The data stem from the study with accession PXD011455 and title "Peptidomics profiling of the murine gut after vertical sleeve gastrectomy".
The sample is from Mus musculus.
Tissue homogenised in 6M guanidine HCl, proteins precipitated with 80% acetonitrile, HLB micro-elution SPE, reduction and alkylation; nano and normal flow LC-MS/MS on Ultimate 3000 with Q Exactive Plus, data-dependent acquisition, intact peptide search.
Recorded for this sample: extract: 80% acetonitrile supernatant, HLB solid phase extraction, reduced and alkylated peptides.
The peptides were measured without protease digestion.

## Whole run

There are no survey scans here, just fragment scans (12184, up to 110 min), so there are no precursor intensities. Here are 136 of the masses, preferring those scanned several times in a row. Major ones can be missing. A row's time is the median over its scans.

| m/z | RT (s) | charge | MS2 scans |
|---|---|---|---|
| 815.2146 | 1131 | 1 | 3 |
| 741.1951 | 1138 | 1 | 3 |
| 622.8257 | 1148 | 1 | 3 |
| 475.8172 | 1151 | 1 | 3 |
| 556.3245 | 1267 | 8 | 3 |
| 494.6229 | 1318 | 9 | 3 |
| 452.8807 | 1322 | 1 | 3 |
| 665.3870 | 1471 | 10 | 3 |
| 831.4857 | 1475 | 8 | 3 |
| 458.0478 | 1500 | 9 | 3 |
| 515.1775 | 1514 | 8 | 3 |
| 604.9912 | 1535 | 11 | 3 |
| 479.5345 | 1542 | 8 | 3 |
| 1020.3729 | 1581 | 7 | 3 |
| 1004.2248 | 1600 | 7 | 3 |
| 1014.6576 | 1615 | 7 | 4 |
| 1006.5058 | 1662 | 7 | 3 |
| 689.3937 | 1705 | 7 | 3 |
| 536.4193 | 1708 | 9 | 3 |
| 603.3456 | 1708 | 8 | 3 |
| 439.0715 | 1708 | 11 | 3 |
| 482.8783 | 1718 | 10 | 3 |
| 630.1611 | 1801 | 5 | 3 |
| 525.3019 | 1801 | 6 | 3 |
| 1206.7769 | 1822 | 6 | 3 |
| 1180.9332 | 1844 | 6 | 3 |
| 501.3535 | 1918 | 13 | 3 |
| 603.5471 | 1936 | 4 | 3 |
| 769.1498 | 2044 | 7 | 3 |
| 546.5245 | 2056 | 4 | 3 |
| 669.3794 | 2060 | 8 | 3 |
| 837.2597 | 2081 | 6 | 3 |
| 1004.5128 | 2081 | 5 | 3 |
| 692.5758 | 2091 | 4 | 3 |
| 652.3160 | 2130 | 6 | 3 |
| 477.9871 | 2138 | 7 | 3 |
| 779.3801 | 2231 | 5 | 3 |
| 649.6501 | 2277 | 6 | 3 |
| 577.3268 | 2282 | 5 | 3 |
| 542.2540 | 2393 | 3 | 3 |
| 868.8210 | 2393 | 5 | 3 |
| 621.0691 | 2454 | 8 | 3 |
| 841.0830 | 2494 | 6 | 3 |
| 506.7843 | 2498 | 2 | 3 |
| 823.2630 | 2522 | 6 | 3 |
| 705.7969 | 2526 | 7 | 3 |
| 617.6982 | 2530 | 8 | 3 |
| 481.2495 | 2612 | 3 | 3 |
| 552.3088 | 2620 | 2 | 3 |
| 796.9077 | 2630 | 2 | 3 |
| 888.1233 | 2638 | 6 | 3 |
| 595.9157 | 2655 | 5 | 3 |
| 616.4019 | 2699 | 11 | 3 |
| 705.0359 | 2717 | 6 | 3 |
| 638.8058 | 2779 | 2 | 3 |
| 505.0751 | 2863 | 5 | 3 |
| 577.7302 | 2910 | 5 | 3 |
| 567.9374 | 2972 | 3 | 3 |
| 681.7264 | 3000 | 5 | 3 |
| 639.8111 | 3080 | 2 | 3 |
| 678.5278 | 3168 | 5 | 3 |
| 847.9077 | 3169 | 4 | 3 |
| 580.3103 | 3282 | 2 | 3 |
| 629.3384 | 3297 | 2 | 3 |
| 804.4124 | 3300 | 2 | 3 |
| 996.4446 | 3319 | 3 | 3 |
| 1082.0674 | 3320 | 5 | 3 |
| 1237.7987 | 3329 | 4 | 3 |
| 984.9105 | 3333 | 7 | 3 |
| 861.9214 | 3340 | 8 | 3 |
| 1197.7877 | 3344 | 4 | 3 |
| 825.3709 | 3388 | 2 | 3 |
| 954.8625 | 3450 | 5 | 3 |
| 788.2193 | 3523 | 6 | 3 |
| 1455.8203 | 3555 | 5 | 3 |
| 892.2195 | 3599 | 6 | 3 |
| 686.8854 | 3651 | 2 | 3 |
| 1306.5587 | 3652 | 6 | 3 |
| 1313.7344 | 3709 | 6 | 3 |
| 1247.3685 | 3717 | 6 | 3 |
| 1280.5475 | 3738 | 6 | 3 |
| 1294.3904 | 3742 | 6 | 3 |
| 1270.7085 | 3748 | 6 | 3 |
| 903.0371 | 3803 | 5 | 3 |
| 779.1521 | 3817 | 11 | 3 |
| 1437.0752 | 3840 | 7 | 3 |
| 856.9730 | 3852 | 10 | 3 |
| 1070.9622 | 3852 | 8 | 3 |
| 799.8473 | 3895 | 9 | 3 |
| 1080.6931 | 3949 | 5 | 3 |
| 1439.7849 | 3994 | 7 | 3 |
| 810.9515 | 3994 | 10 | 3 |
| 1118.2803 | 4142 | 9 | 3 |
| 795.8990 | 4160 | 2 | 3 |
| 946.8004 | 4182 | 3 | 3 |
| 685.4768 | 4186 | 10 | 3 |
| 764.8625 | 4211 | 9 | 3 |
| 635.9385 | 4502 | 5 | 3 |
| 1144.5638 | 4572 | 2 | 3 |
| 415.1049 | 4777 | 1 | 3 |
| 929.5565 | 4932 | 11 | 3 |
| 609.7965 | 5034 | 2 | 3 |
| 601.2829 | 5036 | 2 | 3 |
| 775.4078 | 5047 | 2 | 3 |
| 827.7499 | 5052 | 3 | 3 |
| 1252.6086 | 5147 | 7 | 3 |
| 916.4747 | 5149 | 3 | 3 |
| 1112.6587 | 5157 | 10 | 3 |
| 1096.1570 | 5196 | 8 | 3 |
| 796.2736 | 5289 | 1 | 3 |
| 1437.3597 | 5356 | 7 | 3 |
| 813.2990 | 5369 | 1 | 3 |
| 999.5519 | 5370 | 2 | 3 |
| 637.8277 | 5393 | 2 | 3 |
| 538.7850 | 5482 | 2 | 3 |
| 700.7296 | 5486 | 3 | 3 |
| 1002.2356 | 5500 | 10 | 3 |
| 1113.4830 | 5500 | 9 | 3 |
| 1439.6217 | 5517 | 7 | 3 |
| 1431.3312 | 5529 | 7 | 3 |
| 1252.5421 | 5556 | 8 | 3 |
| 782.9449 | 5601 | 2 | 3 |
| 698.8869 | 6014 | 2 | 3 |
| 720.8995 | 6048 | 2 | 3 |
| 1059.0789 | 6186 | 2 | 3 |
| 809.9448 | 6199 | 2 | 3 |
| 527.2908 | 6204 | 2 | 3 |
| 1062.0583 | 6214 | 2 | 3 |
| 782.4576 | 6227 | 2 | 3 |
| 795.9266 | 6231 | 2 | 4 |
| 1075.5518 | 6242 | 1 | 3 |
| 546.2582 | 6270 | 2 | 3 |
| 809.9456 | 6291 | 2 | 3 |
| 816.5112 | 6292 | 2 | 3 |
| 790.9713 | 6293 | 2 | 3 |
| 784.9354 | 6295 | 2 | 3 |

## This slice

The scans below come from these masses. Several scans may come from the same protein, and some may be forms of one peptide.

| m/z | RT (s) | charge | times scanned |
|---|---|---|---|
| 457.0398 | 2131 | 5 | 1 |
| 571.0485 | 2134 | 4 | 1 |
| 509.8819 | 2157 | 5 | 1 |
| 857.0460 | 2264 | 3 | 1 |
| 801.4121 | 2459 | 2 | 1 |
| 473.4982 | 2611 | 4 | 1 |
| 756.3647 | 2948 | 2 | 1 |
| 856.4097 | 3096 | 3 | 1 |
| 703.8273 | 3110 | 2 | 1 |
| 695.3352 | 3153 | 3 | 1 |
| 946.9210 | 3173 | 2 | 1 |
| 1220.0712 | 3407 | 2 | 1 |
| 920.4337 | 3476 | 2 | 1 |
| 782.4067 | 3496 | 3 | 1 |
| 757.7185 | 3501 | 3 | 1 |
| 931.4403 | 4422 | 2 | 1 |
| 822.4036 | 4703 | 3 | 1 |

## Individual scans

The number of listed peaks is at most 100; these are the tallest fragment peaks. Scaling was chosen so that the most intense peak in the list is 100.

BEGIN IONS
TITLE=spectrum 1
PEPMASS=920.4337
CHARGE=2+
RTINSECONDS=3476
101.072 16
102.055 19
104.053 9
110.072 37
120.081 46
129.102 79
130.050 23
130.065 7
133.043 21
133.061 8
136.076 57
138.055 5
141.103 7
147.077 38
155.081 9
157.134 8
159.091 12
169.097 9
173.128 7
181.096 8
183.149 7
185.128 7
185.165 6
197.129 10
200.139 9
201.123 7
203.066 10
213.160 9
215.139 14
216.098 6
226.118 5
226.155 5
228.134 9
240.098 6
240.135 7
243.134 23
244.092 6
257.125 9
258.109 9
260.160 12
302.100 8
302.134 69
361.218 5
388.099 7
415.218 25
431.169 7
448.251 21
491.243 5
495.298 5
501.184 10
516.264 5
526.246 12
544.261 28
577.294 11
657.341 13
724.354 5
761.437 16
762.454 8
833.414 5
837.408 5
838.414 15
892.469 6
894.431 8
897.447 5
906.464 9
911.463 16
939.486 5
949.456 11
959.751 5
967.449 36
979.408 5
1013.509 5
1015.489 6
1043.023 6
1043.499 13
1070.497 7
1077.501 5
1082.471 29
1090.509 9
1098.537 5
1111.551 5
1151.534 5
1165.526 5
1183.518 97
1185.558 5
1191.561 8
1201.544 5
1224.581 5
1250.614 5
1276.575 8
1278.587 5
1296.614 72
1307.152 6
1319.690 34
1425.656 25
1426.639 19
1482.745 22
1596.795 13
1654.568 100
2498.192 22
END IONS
Candidate peptides:
* SDVLELTDENFESRVS	0.99
Identified fragments:
361.218 → y3
448.251 → y4
577.294 → y5
724.354 → y6
838.414 → y7
967.449 → y8
1082.471 → y9
1183.518 → y10
1296.614 → y11
1425.656 → y12
203.066 → b2
302.134 → b3
415.218 → b4
544.261 → b5
657.341 → b6
1165.526 → y10-H2O
1278.587 → y11-H2O
526.246 → b5-H2O
516.264 → a5
102.055 → Imm-E
120.081 → Imm-F

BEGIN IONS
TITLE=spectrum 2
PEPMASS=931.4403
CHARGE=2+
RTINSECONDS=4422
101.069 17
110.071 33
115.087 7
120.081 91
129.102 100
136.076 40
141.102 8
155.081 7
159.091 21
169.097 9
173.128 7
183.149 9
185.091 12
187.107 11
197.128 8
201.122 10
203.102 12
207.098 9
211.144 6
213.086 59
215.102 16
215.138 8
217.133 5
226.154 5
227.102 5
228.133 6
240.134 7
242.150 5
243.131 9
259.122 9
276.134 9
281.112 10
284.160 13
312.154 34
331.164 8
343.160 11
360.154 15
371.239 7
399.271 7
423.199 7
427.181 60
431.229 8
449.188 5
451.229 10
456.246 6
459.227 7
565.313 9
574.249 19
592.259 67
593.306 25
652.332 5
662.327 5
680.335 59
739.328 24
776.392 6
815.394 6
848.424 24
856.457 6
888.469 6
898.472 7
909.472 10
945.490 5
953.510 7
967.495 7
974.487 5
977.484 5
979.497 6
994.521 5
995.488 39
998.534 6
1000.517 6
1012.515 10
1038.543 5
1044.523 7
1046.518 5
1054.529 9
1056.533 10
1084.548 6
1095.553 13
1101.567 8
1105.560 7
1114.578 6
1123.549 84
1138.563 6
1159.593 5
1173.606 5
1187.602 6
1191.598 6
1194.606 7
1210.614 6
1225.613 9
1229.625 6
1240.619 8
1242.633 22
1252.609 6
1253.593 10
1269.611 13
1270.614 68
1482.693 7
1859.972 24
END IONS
Candidate peptides:
* DVQLHSPAFQFPDVDF	0.99
Identified fragments:
281.112 → y2
592.259 → y5
739.328 → y6
215.102 → b2
343.160 → b3
456.246 → b4
593.306 → b5
680.335 → b6
848.424 → b8
995.488 → b9
1123.549 → b10
1270.614 → b11
1482.693 → b13
574.249 → y5-H2O
815.394 → y14-H2O^2+
662.327 → b6-H2O
977.484 → b9-H2O
1252.609 → b11-H2O
1253.593 → b11-NH3
187.107 → a2
967.495 → a9
1095.553 → a10
141.102 → int. PA-CO
169.097 → int. PA
185.091 → int. SP
213.086 → int. PD
228.133 → int. VQ
242.150 → int. QL
276.134 → int. FQ
312.154 → int. PDV
360.154 → int. FPD
423.199 → int. FQF
427.181 → int. PDVD
110.071 → Imm-H
120.081 → Imm-F

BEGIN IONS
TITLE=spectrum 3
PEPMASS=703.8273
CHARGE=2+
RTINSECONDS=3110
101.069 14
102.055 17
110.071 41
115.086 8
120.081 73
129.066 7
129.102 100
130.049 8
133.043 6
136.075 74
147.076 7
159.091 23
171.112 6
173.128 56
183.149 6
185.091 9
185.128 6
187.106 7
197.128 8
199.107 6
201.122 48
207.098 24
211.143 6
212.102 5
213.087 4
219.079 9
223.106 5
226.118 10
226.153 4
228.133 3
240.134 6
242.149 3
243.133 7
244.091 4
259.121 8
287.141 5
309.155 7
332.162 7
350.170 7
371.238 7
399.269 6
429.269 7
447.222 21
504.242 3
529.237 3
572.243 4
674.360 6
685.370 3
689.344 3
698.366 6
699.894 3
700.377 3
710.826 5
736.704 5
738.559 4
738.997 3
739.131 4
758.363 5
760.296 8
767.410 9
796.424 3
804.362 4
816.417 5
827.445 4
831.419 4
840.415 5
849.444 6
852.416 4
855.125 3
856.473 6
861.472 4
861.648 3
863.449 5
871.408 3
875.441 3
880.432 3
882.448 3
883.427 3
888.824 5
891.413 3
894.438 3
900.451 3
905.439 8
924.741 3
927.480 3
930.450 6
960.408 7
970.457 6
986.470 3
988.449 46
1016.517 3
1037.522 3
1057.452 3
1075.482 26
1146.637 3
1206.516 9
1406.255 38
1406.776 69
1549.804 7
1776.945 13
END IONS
Candidate peptides:
* SLMSPSHYGPPSF	0.99
Identified fragments:
350.170 → y3
447.222 → y4
504.242 → y5
804.362 → y7
988.449 → y9
1075.482 → y10
1206.516 → y11
201.122 → b2
332.162 → b3
960.408 → b9
529.237 → b10^2+
173.128 → a2
110.071 → Imm-H
120.081 → Imm-F
136.075 → Imm-Y

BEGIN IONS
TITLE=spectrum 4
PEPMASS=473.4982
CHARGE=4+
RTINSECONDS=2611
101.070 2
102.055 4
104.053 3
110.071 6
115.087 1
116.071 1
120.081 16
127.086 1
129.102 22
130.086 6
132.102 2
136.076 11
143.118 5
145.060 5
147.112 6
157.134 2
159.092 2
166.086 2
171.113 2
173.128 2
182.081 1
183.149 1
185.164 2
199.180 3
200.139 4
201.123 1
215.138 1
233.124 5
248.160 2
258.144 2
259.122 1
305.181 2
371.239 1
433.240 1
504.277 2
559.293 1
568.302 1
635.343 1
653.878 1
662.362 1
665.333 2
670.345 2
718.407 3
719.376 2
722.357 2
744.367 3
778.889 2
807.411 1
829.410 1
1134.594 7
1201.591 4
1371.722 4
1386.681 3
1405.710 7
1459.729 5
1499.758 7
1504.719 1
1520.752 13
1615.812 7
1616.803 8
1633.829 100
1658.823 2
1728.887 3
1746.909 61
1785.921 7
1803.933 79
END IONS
Candidate peptides:
* SGILDRDTMRELAQGTK	0.99
Identified fragments:
147.112 → y1
248.160 → y2
305.181 → y3
433.240 → y4
504.277 → y5
1134.594 → y10
1405.710 → y12
1520.752 → y13
1633.829 → y14
1746.909 → y15
1803.933 → y16
145.060 → b2
258.144 → b3
129.102 → y1-H2O
130.086 → y1-NH3
116.071 → y2-NH3^2+
1615.812 → y14-H2O
1616.803 → y14-NH3
1728.887 → y15-H2O
1785.921 → y16-H2O
143.118 → int. GI-CO
171.113 → int. GI
101.070 → Imm-Q
102.055 → Imm-E
104.053 → Imm-M

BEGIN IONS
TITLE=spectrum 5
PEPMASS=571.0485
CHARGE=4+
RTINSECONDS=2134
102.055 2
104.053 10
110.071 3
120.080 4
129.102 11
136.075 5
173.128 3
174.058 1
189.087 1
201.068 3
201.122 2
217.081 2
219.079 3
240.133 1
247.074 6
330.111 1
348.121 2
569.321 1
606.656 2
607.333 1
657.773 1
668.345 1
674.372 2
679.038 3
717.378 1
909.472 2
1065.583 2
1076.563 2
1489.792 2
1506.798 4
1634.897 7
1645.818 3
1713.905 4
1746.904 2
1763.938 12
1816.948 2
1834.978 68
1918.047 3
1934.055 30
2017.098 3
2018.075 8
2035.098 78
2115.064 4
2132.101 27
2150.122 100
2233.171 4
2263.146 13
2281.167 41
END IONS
Candidate peptides:
* MDTVAEKALQEYRRKSRAE	0.90
Identified fragments:
1065.583 → y8
1506.798 → y12
1634.897 → y13
1763.938 → y14
1834.978 → y15
1934.055 → y16
2035.098 → y17
679.038 → y17^3+
2150.122 → y18
717.378 → y18^3+
247.074 → b2
348.121 → b3
1489.792 → y12-NH3
1746.904 → y14-NH3
909.472 → y15-NH3^2+
2017.098 → y17-H2O
2018.075 → y17-NH3
2132.101 → y18-H2O
330.111 → b3-H2O
219.079 → a2
2281.167 → prec
173.128 → int. TV-CO
189.087 → int. DT-CO
201.122 → int. TV
217.081 → int. DT
102.055 → Imm-E
104.053 → Imm-M
136.075 → Imm-Y

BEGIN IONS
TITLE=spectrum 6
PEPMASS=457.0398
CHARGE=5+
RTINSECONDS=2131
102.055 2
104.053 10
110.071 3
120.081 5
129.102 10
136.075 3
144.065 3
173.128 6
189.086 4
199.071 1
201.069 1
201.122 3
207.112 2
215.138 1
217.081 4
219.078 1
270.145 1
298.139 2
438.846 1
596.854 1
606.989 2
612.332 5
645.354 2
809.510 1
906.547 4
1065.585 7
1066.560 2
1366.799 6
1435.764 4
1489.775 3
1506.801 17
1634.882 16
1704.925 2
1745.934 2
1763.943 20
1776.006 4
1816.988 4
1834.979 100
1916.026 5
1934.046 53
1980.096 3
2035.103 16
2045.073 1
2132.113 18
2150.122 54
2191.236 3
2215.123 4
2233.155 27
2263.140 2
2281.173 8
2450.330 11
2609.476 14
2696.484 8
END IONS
The same neutral mass as scan 5, at another charge and at about the same time. The peaks in common include scan 5's y8, y12, y14, y15, y16, y17 and y18.
Candidate peptides:
* MDTVAEKALQEYRRKSRAE	0.99
Identified fragments:
1065.585 → y8
1435.764 → y11
1506.801 → y12
1763.943 → y14
1834.979 → y15
612.332 → y15^3+
1934.046 → y16
645.354 → y16^3+
2035.103 → y17
2150.122 → y18
1489.775 → y12-NH3
1745.934 → y14-H2O
1916.026 → y16-H2O
2132.113 → y18-H2O
1066.560 → y18-H2O^2+
2045.073 → b17-H2O
219.078 → a2
2281.173 → prec
173.128 → int. TV-CO
189.086 → int. DT-CO
199.071 → int. DT-H2O
201.122 → int. TV
217.081 → int. DT
102.055 → Imm-E
104.053 → Imm-M
136.075 → Imm-Y

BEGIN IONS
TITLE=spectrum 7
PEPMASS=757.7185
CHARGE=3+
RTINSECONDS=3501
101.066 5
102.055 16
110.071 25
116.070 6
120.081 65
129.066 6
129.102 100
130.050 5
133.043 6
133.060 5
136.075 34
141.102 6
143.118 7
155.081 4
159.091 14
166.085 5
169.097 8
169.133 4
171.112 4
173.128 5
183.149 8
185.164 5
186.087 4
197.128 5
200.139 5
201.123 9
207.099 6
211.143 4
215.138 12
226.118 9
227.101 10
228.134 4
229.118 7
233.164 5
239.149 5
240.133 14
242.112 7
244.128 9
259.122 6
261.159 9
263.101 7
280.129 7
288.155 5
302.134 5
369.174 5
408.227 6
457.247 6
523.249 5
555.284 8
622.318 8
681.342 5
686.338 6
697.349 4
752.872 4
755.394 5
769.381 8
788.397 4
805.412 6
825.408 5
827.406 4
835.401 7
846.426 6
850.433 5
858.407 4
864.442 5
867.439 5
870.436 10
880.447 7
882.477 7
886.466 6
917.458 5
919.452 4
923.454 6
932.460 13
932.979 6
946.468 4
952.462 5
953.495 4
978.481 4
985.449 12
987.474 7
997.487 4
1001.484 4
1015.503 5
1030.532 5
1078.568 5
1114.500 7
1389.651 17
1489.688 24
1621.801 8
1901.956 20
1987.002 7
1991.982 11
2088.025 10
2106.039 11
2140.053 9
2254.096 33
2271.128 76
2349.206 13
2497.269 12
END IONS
Candidate peptides:
* [Acetyl]-AQKGQLSDDEKFLFVDKNF	0.99
Identified fragments:
166.085 → y1
280.129 → y2
408.227 → y3
523.249 → y4
622.318 → y5
769.381 → y6
882.477 → y7
1901.956 → y16
1015.503 → y17^2+
242.112 → b2
555.284 → b5
755.394 → b7
870.436 → b8
985.449 → b9
1114.500 → b10
1389.651 → b12
825.408 → b14^2+
932.460 → b16^2+
1991.982 → b17
2106.039 → b18
263.101 → y2-NH3
2140.053 → y18-H2O
686.338 → b12-H2O^2+
923.454 → b16-H2O^2+
2088.025 → b18-H2O
2271.128 → prec
102.055 → Imm-E
120.081 → Imm-F

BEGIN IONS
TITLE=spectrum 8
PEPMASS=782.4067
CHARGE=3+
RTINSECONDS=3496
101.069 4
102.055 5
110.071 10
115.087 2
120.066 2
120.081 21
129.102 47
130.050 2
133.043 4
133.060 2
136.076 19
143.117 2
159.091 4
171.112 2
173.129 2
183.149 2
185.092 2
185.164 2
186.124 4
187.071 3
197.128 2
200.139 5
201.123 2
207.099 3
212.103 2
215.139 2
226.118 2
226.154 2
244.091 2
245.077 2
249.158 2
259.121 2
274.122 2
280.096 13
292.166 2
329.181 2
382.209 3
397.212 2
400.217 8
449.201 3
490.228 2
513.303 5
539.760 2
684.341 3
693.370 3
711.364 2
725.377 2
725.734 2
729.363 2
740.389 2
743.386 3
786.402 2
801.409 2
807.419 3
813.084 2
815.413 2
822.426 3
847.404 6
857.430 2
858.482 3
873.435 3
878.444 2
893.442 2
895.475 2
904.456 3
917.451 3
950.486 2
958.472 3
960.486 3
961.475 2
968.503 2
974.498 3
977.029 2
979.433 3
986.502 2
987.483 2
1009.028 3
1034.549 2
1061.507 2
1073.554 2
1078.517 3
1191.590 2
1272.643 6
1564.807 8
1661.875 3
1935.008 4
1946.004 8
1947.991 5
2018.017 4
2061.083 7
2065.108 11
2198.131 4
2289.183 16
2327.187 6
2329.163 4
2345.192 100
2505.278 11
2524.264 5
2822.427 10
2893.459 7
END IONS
Candidate peptides:
* [Acetyl]-SAKAISEQTGKELLYKYIC[Carbamidomethyl]T	0.99
Identified fragments:
120.066 → y1
280.096 → y2
684.341 → y5
847.404 → y6
960.486 → y7
1073.554 → y8
873.435 → y14^2+
1946.004 → y16
1009.028 → y17^2+
130.050 → b1
329.181 → b3
400.217 → b4
513.303 → b5
857.430 → b8
958.472 → b9
1272.643 → b12
693.370 → b13^2+
1661.875 → b15
895.475 → b16^2+
977.029 → b17^2+
2198.131 → y19-H2O
382.209 → b4-H2O
711.364 → b7-H2O
822.426 → b15-H2O^2+
1935.008 → b17-H2O
968.503 → b17-NH3^2+
102.055 → a1
2345.192 → prec
133.043 → Imm-C(cam)
136.076 → Imm-Y

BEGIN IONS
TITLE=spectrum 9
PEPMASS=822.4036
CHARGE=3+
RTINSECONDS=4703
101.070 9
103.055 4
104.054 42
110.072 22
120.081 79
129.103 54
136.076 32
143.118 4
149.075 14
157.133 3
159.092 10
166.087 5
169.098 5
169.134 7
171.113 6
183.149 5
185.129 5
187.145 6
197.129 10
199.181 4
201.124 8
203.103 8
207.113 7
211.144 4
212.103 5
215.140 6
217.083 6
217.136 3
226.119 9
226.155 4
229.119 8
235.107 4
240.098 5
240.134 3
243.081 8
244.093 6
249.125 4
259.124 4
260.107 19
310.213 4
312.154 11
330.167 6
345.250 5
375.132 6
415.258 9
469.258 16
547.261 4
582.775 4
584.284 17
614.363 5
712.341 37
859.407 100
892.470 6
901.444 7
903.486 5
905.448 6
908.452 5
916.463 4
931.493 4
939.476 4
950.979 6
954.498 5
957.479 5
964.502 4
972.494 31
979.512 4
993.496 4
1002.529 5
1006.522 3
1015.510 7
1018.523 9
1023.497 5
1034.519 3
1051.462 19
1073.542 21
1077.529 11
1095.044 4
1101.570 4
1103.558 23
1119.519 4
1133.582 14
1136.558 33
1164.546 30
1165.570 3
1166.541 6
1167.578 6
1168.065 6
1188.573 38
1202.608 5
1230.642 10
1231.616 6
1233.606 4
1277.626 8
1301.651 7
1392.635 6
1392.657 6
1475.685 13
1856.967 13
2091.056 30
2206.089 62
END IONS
Candidate peptides:
* MQDSFARASGIIDTLFQDRFF	0.99
Identified fragments:
166.087 → y1
469.258 → y3
584.284 → y4
712.341 → y5
859.407 → y6
972.494 → y7
1073.542 → y8
1188.573 → y9
1301.651 → y10
1856.967 → y16
1002.529 → y17^2+
2091.056 → y18
2206.089 → y19
1103.558 → y19^2+
1167.578 → y20^2+
260.107 → b2
375.132 → b3
1051.462 → b10
1164.546 → b11
582.775 → b11^2+
1277.626 → b12
1392.657 → b13
1095.044 → y19-NH3^2+
243.081 → b2-NH3
1475.685 → b14-H2O
1136.558 → a11
143.118 → int. GI-CO
171.113 → int. GI
187.145 → int. TL-CO
197.129 → int. TL-H2O
201.124 → int. ID-CO
207.113 → int. SF-CO
215.140 → int. TL
217.083 → int. DT
229.119 → int. ID
235.107 → int. SF
244.093 → int. QD
312.154 → int. IDT-H2O
330.167 → int. IDT
547.261 → int. FQDR
101.070 → Imm-Q
104.054 → Imm-M
120.081 → Imm-F

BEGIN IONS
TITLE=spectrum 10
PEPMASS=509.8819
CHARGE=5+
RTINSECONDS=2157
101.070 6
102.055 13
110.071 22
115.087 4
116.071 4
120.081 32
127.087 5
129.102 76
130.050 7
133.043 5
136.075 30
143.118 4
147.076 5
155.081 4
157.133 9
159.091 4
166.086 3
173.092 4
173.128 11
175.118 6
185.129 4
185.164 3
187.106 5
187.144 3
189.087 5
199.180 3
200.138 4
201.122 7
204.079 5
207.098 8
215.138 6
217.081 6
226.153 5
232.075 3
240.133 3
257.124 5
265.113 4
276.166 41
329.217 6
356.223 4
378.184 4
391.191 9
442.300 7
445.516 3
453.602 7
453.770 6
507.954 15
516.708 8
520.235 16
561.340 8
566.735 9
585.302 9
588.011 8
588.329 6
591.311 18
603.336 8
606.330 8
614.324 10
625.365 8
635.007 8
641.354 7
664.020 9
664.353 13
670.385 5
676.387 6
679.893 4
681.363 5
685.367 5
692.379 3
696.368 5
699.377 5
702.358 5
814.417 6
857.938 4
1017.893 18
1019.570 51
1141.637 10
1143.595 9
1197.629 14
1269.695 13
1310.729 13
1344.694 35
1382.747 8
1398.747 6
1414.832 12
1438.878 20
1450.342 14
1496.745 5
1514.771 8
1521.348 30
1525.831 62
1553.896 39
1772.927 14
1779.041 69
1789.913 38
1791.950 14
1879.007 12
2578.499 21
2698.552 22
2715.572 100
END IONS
Candidate peptides:
* KSLLNSLEEAKKKKEDALEDTR	0.90
Identified fragments:
175.118 → y1
276.166 → y2
391.191 → y3
520.235 → y4
1789.913 → y15
635.007 → y16^3+
664.020 → y17^3+
329.217 → b3
442.300 → b4
625.365 → b6-H2O
102.055 → Imm-E
664.353 → y17^3+ iso1

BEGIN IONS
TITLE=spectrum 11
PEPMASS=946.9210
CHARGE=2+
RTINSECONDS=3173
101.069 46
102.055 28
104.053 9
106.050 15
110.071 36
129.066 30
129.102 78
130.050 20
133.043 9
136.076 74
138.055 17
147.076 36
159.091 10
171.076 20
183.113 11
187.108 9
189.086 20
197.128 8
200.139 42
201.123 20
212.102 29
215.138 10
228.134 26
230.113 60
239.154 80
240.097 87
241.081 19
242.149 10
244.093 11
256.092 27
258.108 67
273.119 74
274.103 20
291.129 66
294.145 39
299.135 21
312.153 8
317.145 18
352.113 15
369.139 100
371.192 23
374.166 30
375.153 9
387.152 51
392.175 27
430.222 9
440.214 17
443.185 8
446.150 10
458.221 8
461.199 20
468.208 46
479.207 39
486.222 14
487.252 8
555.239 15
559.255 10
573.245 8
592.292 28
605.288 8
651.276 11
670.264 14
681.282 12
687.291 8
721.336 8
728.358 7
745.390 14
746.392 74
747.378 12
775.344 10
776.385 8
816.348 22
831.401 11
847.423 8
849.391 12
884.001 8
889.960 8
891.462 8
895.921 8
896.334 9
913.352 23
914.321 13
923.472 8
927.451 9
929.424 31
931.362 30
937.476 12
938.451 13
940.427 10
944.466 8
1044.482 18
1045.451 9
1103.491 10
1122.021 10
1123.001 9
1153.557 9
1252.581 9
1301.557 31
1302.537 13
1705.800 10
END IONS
Candidate peptides:
* EQEVSDNELQELSTQGS	0.99
Identified fragments:
106.050 → y1
291.129 → y3
392.175 → y4
479.207 → y5
592.292 → y6
721.336 → y7
849.391 → y8
258.108 → b2
387.152 → b3
486.222 → b4
573.245 → b5
931.362 → b8
1301.557 → b11
273.119 → y3-H2O
274.103 → y3-NH3
374.166 → y4-H2O
375.153 → y4-NH3
461.199 → y5-H2O
831.401 → y8-H2O
944.466 → y9-H2O
240.097 → b2-H2O
241.081 → b2-NH3
369.139 → b3-H2O
468.208 → b4-H2O
555.239 → b5-H2O
670.264 → b6-H2O
913.352 → b8-H2O
914.321 → b8-NH3
102.055 → a1
230.113 → a2
458.221 → a4
171.076 → int. ST-H2O
183.113 → int. LS-H2O
187.108 → int. VS
189.086 → int. ST
201.123 → int. LS
242.149 → int. LQ
244.093 → int. NE
299.135 → int. STQ-H2O
317.145 → int. STQ
371.192 → int. ELQ
446.150 → int. SDNE

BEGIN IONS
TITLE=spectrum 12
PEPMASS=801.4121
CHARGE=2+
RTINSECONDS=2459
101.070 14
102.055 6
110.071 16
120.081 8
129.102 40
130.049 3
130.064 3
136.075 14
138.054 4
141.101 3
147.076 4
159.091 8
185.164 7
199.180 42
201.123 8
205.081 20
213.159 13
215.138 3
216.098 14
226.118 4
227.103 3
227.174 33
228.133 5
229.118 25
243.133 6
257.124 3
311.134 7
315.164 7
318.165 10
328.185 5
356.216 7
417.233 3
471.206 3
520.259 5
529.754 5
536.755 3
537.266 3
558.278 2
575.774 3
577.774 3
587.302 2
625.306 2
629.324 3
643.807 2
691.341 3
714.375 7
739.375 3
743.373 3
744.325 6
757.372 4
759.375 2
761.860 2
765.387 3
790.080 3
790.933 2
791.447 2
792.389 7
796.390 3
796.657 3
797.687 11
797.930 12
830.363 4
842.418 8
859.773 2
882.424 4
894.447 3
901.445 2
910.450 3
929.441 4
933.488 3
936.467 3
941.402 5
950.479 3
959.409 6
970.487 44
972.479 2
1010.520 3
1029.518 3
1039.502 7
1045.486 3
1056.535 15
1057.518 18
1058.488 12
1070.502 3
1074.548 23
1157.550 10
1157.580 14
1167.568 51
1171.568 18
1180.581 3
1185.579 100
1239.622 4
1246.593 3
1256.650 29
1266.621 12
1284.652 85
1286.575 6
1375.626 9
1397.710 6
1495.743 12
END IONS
Candidate peptides:
* LLESDRQQSQVLDA	0.99
Identified fragments:
205.081 → y2
318.165 → y3
417.233 → y4
1246.593 → y11
1375.626 → y12
227.174 → b2
356.216 → b3
558.278 → b5
714.375 → b6
842.418 → b7
970.487 → b8
1057.518 → b9
1185.579 → b10
1284.652 → b11
1397.710 → b12
1039.502 → b9-H2O
520.259 → b9-H2O^2+
1167.568 → b10-H2O
1266.621 → b11-H2O
1495.743 → b13-NH3
199.180 → a2
1157.580 → a10
1256.650 → a11
792.389 → prec-H2O^2+
185.164 → int. VL-CO
201.123 → int. LD-CO
213.159 → int. VL
215.138 → int. LE-CO
216.098 → int. QS
228.133 → int. QV
229.118 → int. LD
243.133 → int. LE
257.124 → int. QQ
315.164 → int. SQV
328.185 → int. VLD
101.070 → Imm-Q
102.055 → Imm-E

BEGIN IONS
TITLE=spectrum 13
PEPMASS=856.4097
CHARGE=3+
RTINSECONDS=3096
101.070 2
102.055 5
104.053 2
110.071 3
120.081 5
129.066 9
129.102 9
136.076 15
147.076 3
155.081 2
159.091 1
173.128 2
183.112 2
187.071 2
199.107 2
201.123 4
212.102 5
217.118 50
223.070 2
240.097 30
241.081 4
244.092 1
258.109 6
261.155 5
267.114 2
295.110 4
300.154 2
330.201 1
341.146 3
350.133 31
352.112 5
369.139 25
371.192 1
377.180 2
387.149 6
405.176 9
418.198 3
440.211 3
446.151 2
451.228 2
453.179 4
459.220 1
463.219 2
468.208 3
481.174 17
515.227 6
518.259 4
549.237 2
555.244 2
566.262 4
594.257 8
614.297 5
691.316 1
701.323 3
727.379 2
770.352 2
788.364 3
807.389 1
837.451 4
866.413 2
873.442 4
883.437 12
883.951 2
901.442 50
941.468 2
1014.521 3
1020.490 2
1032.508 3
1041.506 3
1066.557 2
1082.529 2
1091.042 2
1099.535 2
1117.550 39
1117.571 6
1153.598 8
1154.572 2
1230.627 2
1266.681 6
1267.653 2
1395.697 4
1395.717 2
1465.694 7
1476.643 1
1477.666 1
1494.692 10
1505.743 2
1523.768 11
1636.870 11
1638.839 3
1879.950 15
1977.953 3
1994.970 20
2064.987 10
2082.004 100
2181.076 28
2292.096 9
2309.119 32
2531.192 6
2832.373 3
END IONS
Against scan 11, this peptide measures about 674.38 Da heavier. The peaks in common include that scan's b2 and b3. Moved by the same mass: that scan's y4 to 1066.557 (y9 here), y5 to 1153.598 (y10 here), y6 to 1266.681 (y11 here), y7 to 1395.717 (y12 here), y8 to 1523.768 (y13 here).
Candidate peptides:
* EQEVSDNELQELSTQGSRYINK	0.99
Identified fragments:
261.155 → y2
837.451 → y7
1066.557 → y9
1153.598 → y10
1266.681 → y11
1395.717 → y12
1523.768 → y13
1636.870 → y14
1879.950 → y16
1994.970 → y17
2082.004 → y18
1041.506 → y18^2+
2181.076 → y19
1091.042 → y19^2+
258.109 → b2
387.149 → b3
129.102 → y1-H2O
1505.743 → y13-H2O
1977.953 → y17-NH3
2064.987 → y18-NH3
1032.508 → y18-H2O^2+
1082.529 → y19-NH3^2+
2292.096 → y20-H2O
240.097 → b2-H2O
241.081 → b2-NH3
369.139 → b3-H2O
468.208 → b4-H2O
555.244 → b5-H2O
102.055 → a1
173.128 → int. LS-CO
183.112 → int. LS-H2O
201.123 → int. LS
244.092 → int. NE
371.192 → int. ELQ
446.151 → int. SDNE
101.070 → Imm-Q
136.076 → Imm-Y

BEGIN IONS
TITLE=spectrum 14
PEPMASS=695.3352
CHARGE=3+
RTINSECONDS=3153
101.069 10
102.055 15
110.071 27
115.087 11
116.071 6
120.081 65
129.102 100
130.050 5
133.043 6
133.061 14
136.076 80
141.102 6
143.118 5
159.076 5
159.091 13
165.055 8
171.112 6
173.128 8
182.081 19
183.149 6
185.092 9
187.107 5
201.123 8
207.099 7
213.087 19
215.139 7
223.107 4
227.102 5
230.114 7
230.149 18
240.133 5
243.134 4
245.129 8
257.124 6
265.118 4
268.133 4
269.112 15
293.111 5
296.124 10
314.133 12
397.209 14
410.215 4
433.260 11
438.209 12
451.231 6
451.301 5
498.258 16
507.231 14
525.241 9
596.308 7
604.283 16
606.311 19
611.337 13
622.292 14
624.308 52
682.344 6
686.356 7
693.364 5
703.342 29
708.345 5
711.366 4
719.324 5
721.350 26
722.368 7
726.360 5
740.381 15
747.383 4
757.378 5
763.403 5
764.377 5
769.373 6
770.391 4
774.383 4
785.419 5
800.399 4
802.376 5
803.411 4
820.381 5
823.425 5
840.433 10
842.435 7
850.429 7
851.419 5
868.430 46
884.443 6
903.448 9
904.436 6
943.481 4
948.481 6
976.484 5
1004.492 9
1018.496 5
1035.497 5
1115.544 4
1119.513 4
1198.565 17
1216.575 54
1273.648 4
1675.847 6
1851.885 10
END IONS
Candidate peptides:
* GSGHVSVPFPDTYEITKSY	0.99
Identified fragments:
182.081 → y1
269.112 → y2
397.209 → y3
498.258 → y4
611.337 → y5
740.381 → y6
903.448 → y7
1004.492 → y8
1119.513 → y9
1216.575 → y10
438.209 → b5
525.241 → b6
624.308 → b7
868.430 → b9
722.368 → y6-H2O
1198.565 → y10-H2O
507.231 → b6-H2O
410.215 → a5
840.433 → a9
185.092 → int. PD-CO
187.107 → int. VS
213.087 → int. PD
215.139 → int. IT
230.149 → int. TK
243.134 → int. EI
245.129 → int. PF
265.118 → int. TY
293.111 → int. YE
296.124 → int. PDT-H2O
314.133 → int. PDT
719.324 → int. PDTYEI
102.055 → Imm-E
110.071 → Imm-H
120.081 → Imm-F
136.076 → Imm-Y

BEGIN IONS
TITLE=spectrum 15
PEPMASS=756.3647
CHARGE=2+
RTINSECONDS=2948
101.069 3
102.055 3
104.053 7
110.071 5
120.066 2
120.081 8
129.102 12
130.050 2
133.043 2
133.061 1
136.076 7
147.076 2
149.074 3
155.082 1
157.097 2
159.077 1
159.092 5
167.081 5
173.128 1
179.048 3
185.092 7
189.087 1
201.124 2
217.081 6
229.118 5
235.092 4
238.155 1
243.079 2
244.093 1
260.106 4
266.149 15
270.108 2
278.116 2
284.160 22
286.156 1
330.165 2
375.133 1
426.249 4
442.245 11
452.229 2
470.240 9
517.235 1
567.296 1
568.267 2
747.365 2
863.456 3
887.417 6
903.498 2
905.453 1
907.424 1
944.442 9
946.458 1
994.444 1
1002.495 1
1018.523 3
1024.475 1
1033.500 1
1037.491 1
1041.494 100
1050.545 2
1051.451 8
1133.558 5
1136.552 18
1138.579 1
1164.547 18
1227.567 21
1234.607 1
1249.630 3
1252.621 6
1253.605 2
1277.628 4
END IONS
Relative to scan 9, this peptide measures about 953.47 Da lighter. Shared peaks include that scan's b2, b3, b10, b11 and b12. Moved by the same mass: that scan's y8 to 120.066 (y1 here), y9 to 235.092 (y2 here), y16 to 903.498 (y9 here), y19 to 1252.621 (y12 here).
Candidate peptides:
* MQDSFARASGIIDT	0.99
Identified fragments:
120.066 → y1
235.092 → y2
903.498 → y9
1050.545 → y10
1252.621 → y12
260.106 → b2
375.133 → b3
907.424 → b8
994.444 → b9
1051.451 → b10
1164.547 → b11
1277.628 → b12
102.055 → y1-H2O
217.081 → y2-H2O
330.165 → y3-H2O
1234.607 → y12-H2O
243.079 → b2-NH3
517.235 → b10-H2O^2+
1136.552 → a11
1249.630 → a12
747.365 → prec-H2O^2+
101.069 → Imm-Q
104.053 → Imm-M
120.081 → Imm-F

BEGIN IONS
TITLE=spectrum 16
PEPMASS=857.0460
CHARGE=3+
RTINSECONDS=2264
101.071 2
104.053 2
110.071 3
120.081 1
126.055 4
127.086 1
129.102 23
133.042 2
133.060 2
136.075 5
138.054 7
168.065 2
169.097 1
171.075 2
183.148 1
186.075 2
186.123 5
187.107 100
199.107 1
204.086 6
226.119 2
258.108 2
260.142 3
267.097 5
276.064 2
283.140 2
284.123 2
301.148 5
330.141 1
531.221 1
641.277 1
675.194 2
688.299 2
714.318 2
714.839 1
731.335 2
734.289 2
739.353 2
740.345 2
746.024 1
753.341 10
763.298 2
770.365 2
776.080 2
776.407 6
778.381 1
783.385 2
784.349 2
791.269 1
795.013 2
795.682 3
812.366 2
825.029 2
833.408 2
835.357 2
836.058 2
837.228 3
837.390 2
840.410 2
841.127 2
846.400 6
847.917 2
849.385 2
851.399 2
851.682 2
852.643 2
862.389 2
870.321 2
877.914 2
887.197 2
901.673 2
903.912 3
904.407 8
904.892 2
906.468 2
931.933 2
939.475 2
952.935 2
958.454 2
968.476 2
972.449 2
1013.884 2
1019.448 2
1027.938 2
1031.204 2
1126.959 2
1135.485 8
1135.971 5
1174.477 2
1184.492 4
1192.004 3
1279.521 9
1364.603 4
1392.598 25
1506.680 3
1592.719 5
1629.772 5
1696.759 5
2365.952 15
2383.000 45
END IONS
Candidate peptides:
* MKGQC[Carbamidomethyl]EKC[Carbamidomethyl]QEILSVDC[Carbamidomethyl]STNNPA	0.98
Identified fragments:
187.107 → y2
301.148 → y3
763.298 → y7
1126.959 → y19^2+
260.142 → b2
734.289 → b6
862.389 → b7
1279.521 → b10
1392.598 → b11
753.341 → b12^2+
1592.719 → b13
846.400 → b14^2+
903.912 → b15^2+
2383.000 → b20
1192.004 → b20^2+
169.097 → y2-H2O
283.140 → y3-H2O
284.123 → y3-NH3
688.299 → b11-NH3^2+
837.390 → b14-H2O^2+
2365.952 → b20-NH3
1364.603 → a11
186.123 → int. KG
258.108 → int. QE
276.064 → int. DC[Carbamidomethyl]
330.141 → int. TNN
531.221 → int. C[Carbamidomethyl]QEI
101.071 → Imm-Q
104.053 → Imm-M
133.042 → Imm-C(cam)

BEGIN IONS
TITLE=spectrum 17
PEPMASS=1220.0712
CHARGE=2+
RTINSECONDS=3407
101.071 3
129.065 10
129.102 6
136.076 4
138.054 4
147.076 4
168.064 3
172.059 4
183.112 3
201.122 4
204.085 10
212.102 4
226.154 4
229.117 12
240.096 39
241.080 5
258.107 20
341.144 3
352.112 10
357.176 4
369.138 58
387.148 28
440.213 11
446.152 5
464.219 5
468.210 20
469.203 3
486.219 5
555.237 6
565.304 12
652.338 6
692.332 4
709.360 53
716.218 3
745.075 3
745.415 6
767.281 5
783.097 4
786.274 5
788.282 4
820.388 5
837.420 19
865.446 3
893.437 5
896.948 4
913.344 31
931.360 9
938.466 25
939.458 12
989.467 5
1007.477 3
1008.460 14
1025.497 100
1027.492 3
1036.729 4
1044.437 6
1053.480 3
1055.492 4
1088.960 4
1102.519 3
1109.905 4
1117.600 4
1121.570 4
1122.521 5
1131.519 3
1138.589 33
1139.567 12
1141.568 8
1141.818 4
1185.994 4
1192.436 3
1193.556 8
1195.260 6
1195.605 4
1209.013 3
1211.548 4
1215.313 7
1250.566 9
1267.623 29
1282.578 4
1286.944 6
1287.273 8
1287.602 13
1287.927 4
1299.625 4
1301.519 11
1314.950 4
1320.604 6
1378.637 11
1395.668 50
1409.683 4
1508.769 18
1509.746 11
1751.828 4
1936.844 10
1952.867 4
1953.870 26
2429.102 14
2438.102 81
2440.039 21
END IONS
Compared with scan 13, this peptide measures about 128.08 Da lighter. Recurring here: scan 13's b2 and b3. Shifted by that mass: that scan's y7 to 709.360 (y6 here), y9 to 938.466 (y8 here), y10 to 1025.497 (y9 here), y11 to 1138.589 (y10 here), y12 to 1267.623 (y11 here).
Candidate peptides:
* EQEVSDNELQELSTQGSRYIN	0.99
Identified fragments:
565.304 → y4
652.338 → y5
709.360 → y6
837.420 → y7
938.466 → y8
1025.497 → y9
1138.589 → y10
1267.623 → y11
1395.668 → y12
1508.769 → y13
1751.828 → y15
258.107 → b2
387.148 → b3
486.219 → b4
931.360 → b8
1044.437 → b9
229.117 → y2-NH3
692.332 → y6-NH3
820.388 → y7-NH3
1007.477 → y9-H2O
1008.460 → y9-NH3
1121.570 → y10-NH3
1378.637 → y12-NH3
240.096 → b2-H2O
241.080 → b2-NH3
369.138 → b3-H2O
468.210 → b4-H2O
555.237 → b5-H2O
913.344 → b8-H2O
1211.548 → prec-NH3^2+
183.112 → int. LS-H2O
201.122 → int. LS
357.176 → int. QEV
446.152 → int. SDNE
101.071 → Imm-Q
136.076 → Imm-Y

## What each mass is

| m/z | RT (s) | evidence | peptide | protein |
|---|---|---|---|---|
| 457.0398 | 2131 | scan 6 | MDTVAEKALQEYRRKSRAE | Clu |
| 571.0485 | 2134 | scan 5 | MDTVAEKALQEYRRKSRAE | Clu |
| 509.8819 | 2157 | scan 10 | KSLLNSLEEAKKKKEDALEDTR | Clu |
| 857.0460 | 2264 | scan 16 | MKGQC[Carbamidomethyl]EKC[Carbamidomethyl]QEILSVDC[Carbamidomethyl]STNNPA | Clu |
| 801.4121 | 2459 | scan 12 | LLESDRQQSQVLDA | Clu |
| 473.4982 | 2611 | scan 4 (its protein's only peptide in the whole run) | SGILDRDTMRELAQGTK | Eppk1 (rests on one peptide) |
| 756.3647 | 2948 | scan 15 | MQDSFARASGIIDT | Clu |
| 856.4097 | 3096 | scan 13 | EQEVSDNELQELSTQGSRYINK | Clu |
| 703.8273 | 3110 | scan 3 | SLMSPSHYGPPSF | Clu |
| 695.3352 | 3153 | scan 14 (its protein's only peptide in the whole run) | GSGHVSVPFPDTYEITKSY | Spcs3 (rests on one peptide) |
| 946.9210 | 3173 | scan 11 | EQEVSDNELQELSTQGS | Clu |
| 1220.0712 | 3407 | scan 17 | EQEVSDNELQELSTQGSRYIN | Clu |
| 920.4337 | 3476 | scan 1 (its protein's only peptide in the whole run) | SDVLELTDENFESRVS | Pdia3 (rests on one peptide) |
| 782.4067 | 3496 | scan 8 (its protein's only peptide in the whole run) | [Acetyl]-SAKAISEQTGKELLYKYIC[Carbamidomethyl]T | Acly (rests on one peptide) |
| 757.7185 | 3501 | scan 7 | [Acetyl]-AQKGQLSDDEKFLFVDKNF | Myh11 |
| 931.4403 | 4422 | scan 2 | DVQLHSPAFQFPDVDF | Clu |
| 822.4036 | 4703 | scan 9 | MQDSFARASGIIDTLFQDRFF | Clu |

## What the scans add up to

- Scans 2, 3, 5, 6, 9, 10, 11, 12, 13, 15, 16 and 17: 11 peptides of Clusterin (Clu, Q06890). These scans cover residues 22-43, 67-88, 161-195, 227-239, 258-273, 297-318 and 430-448 of its 448 residues.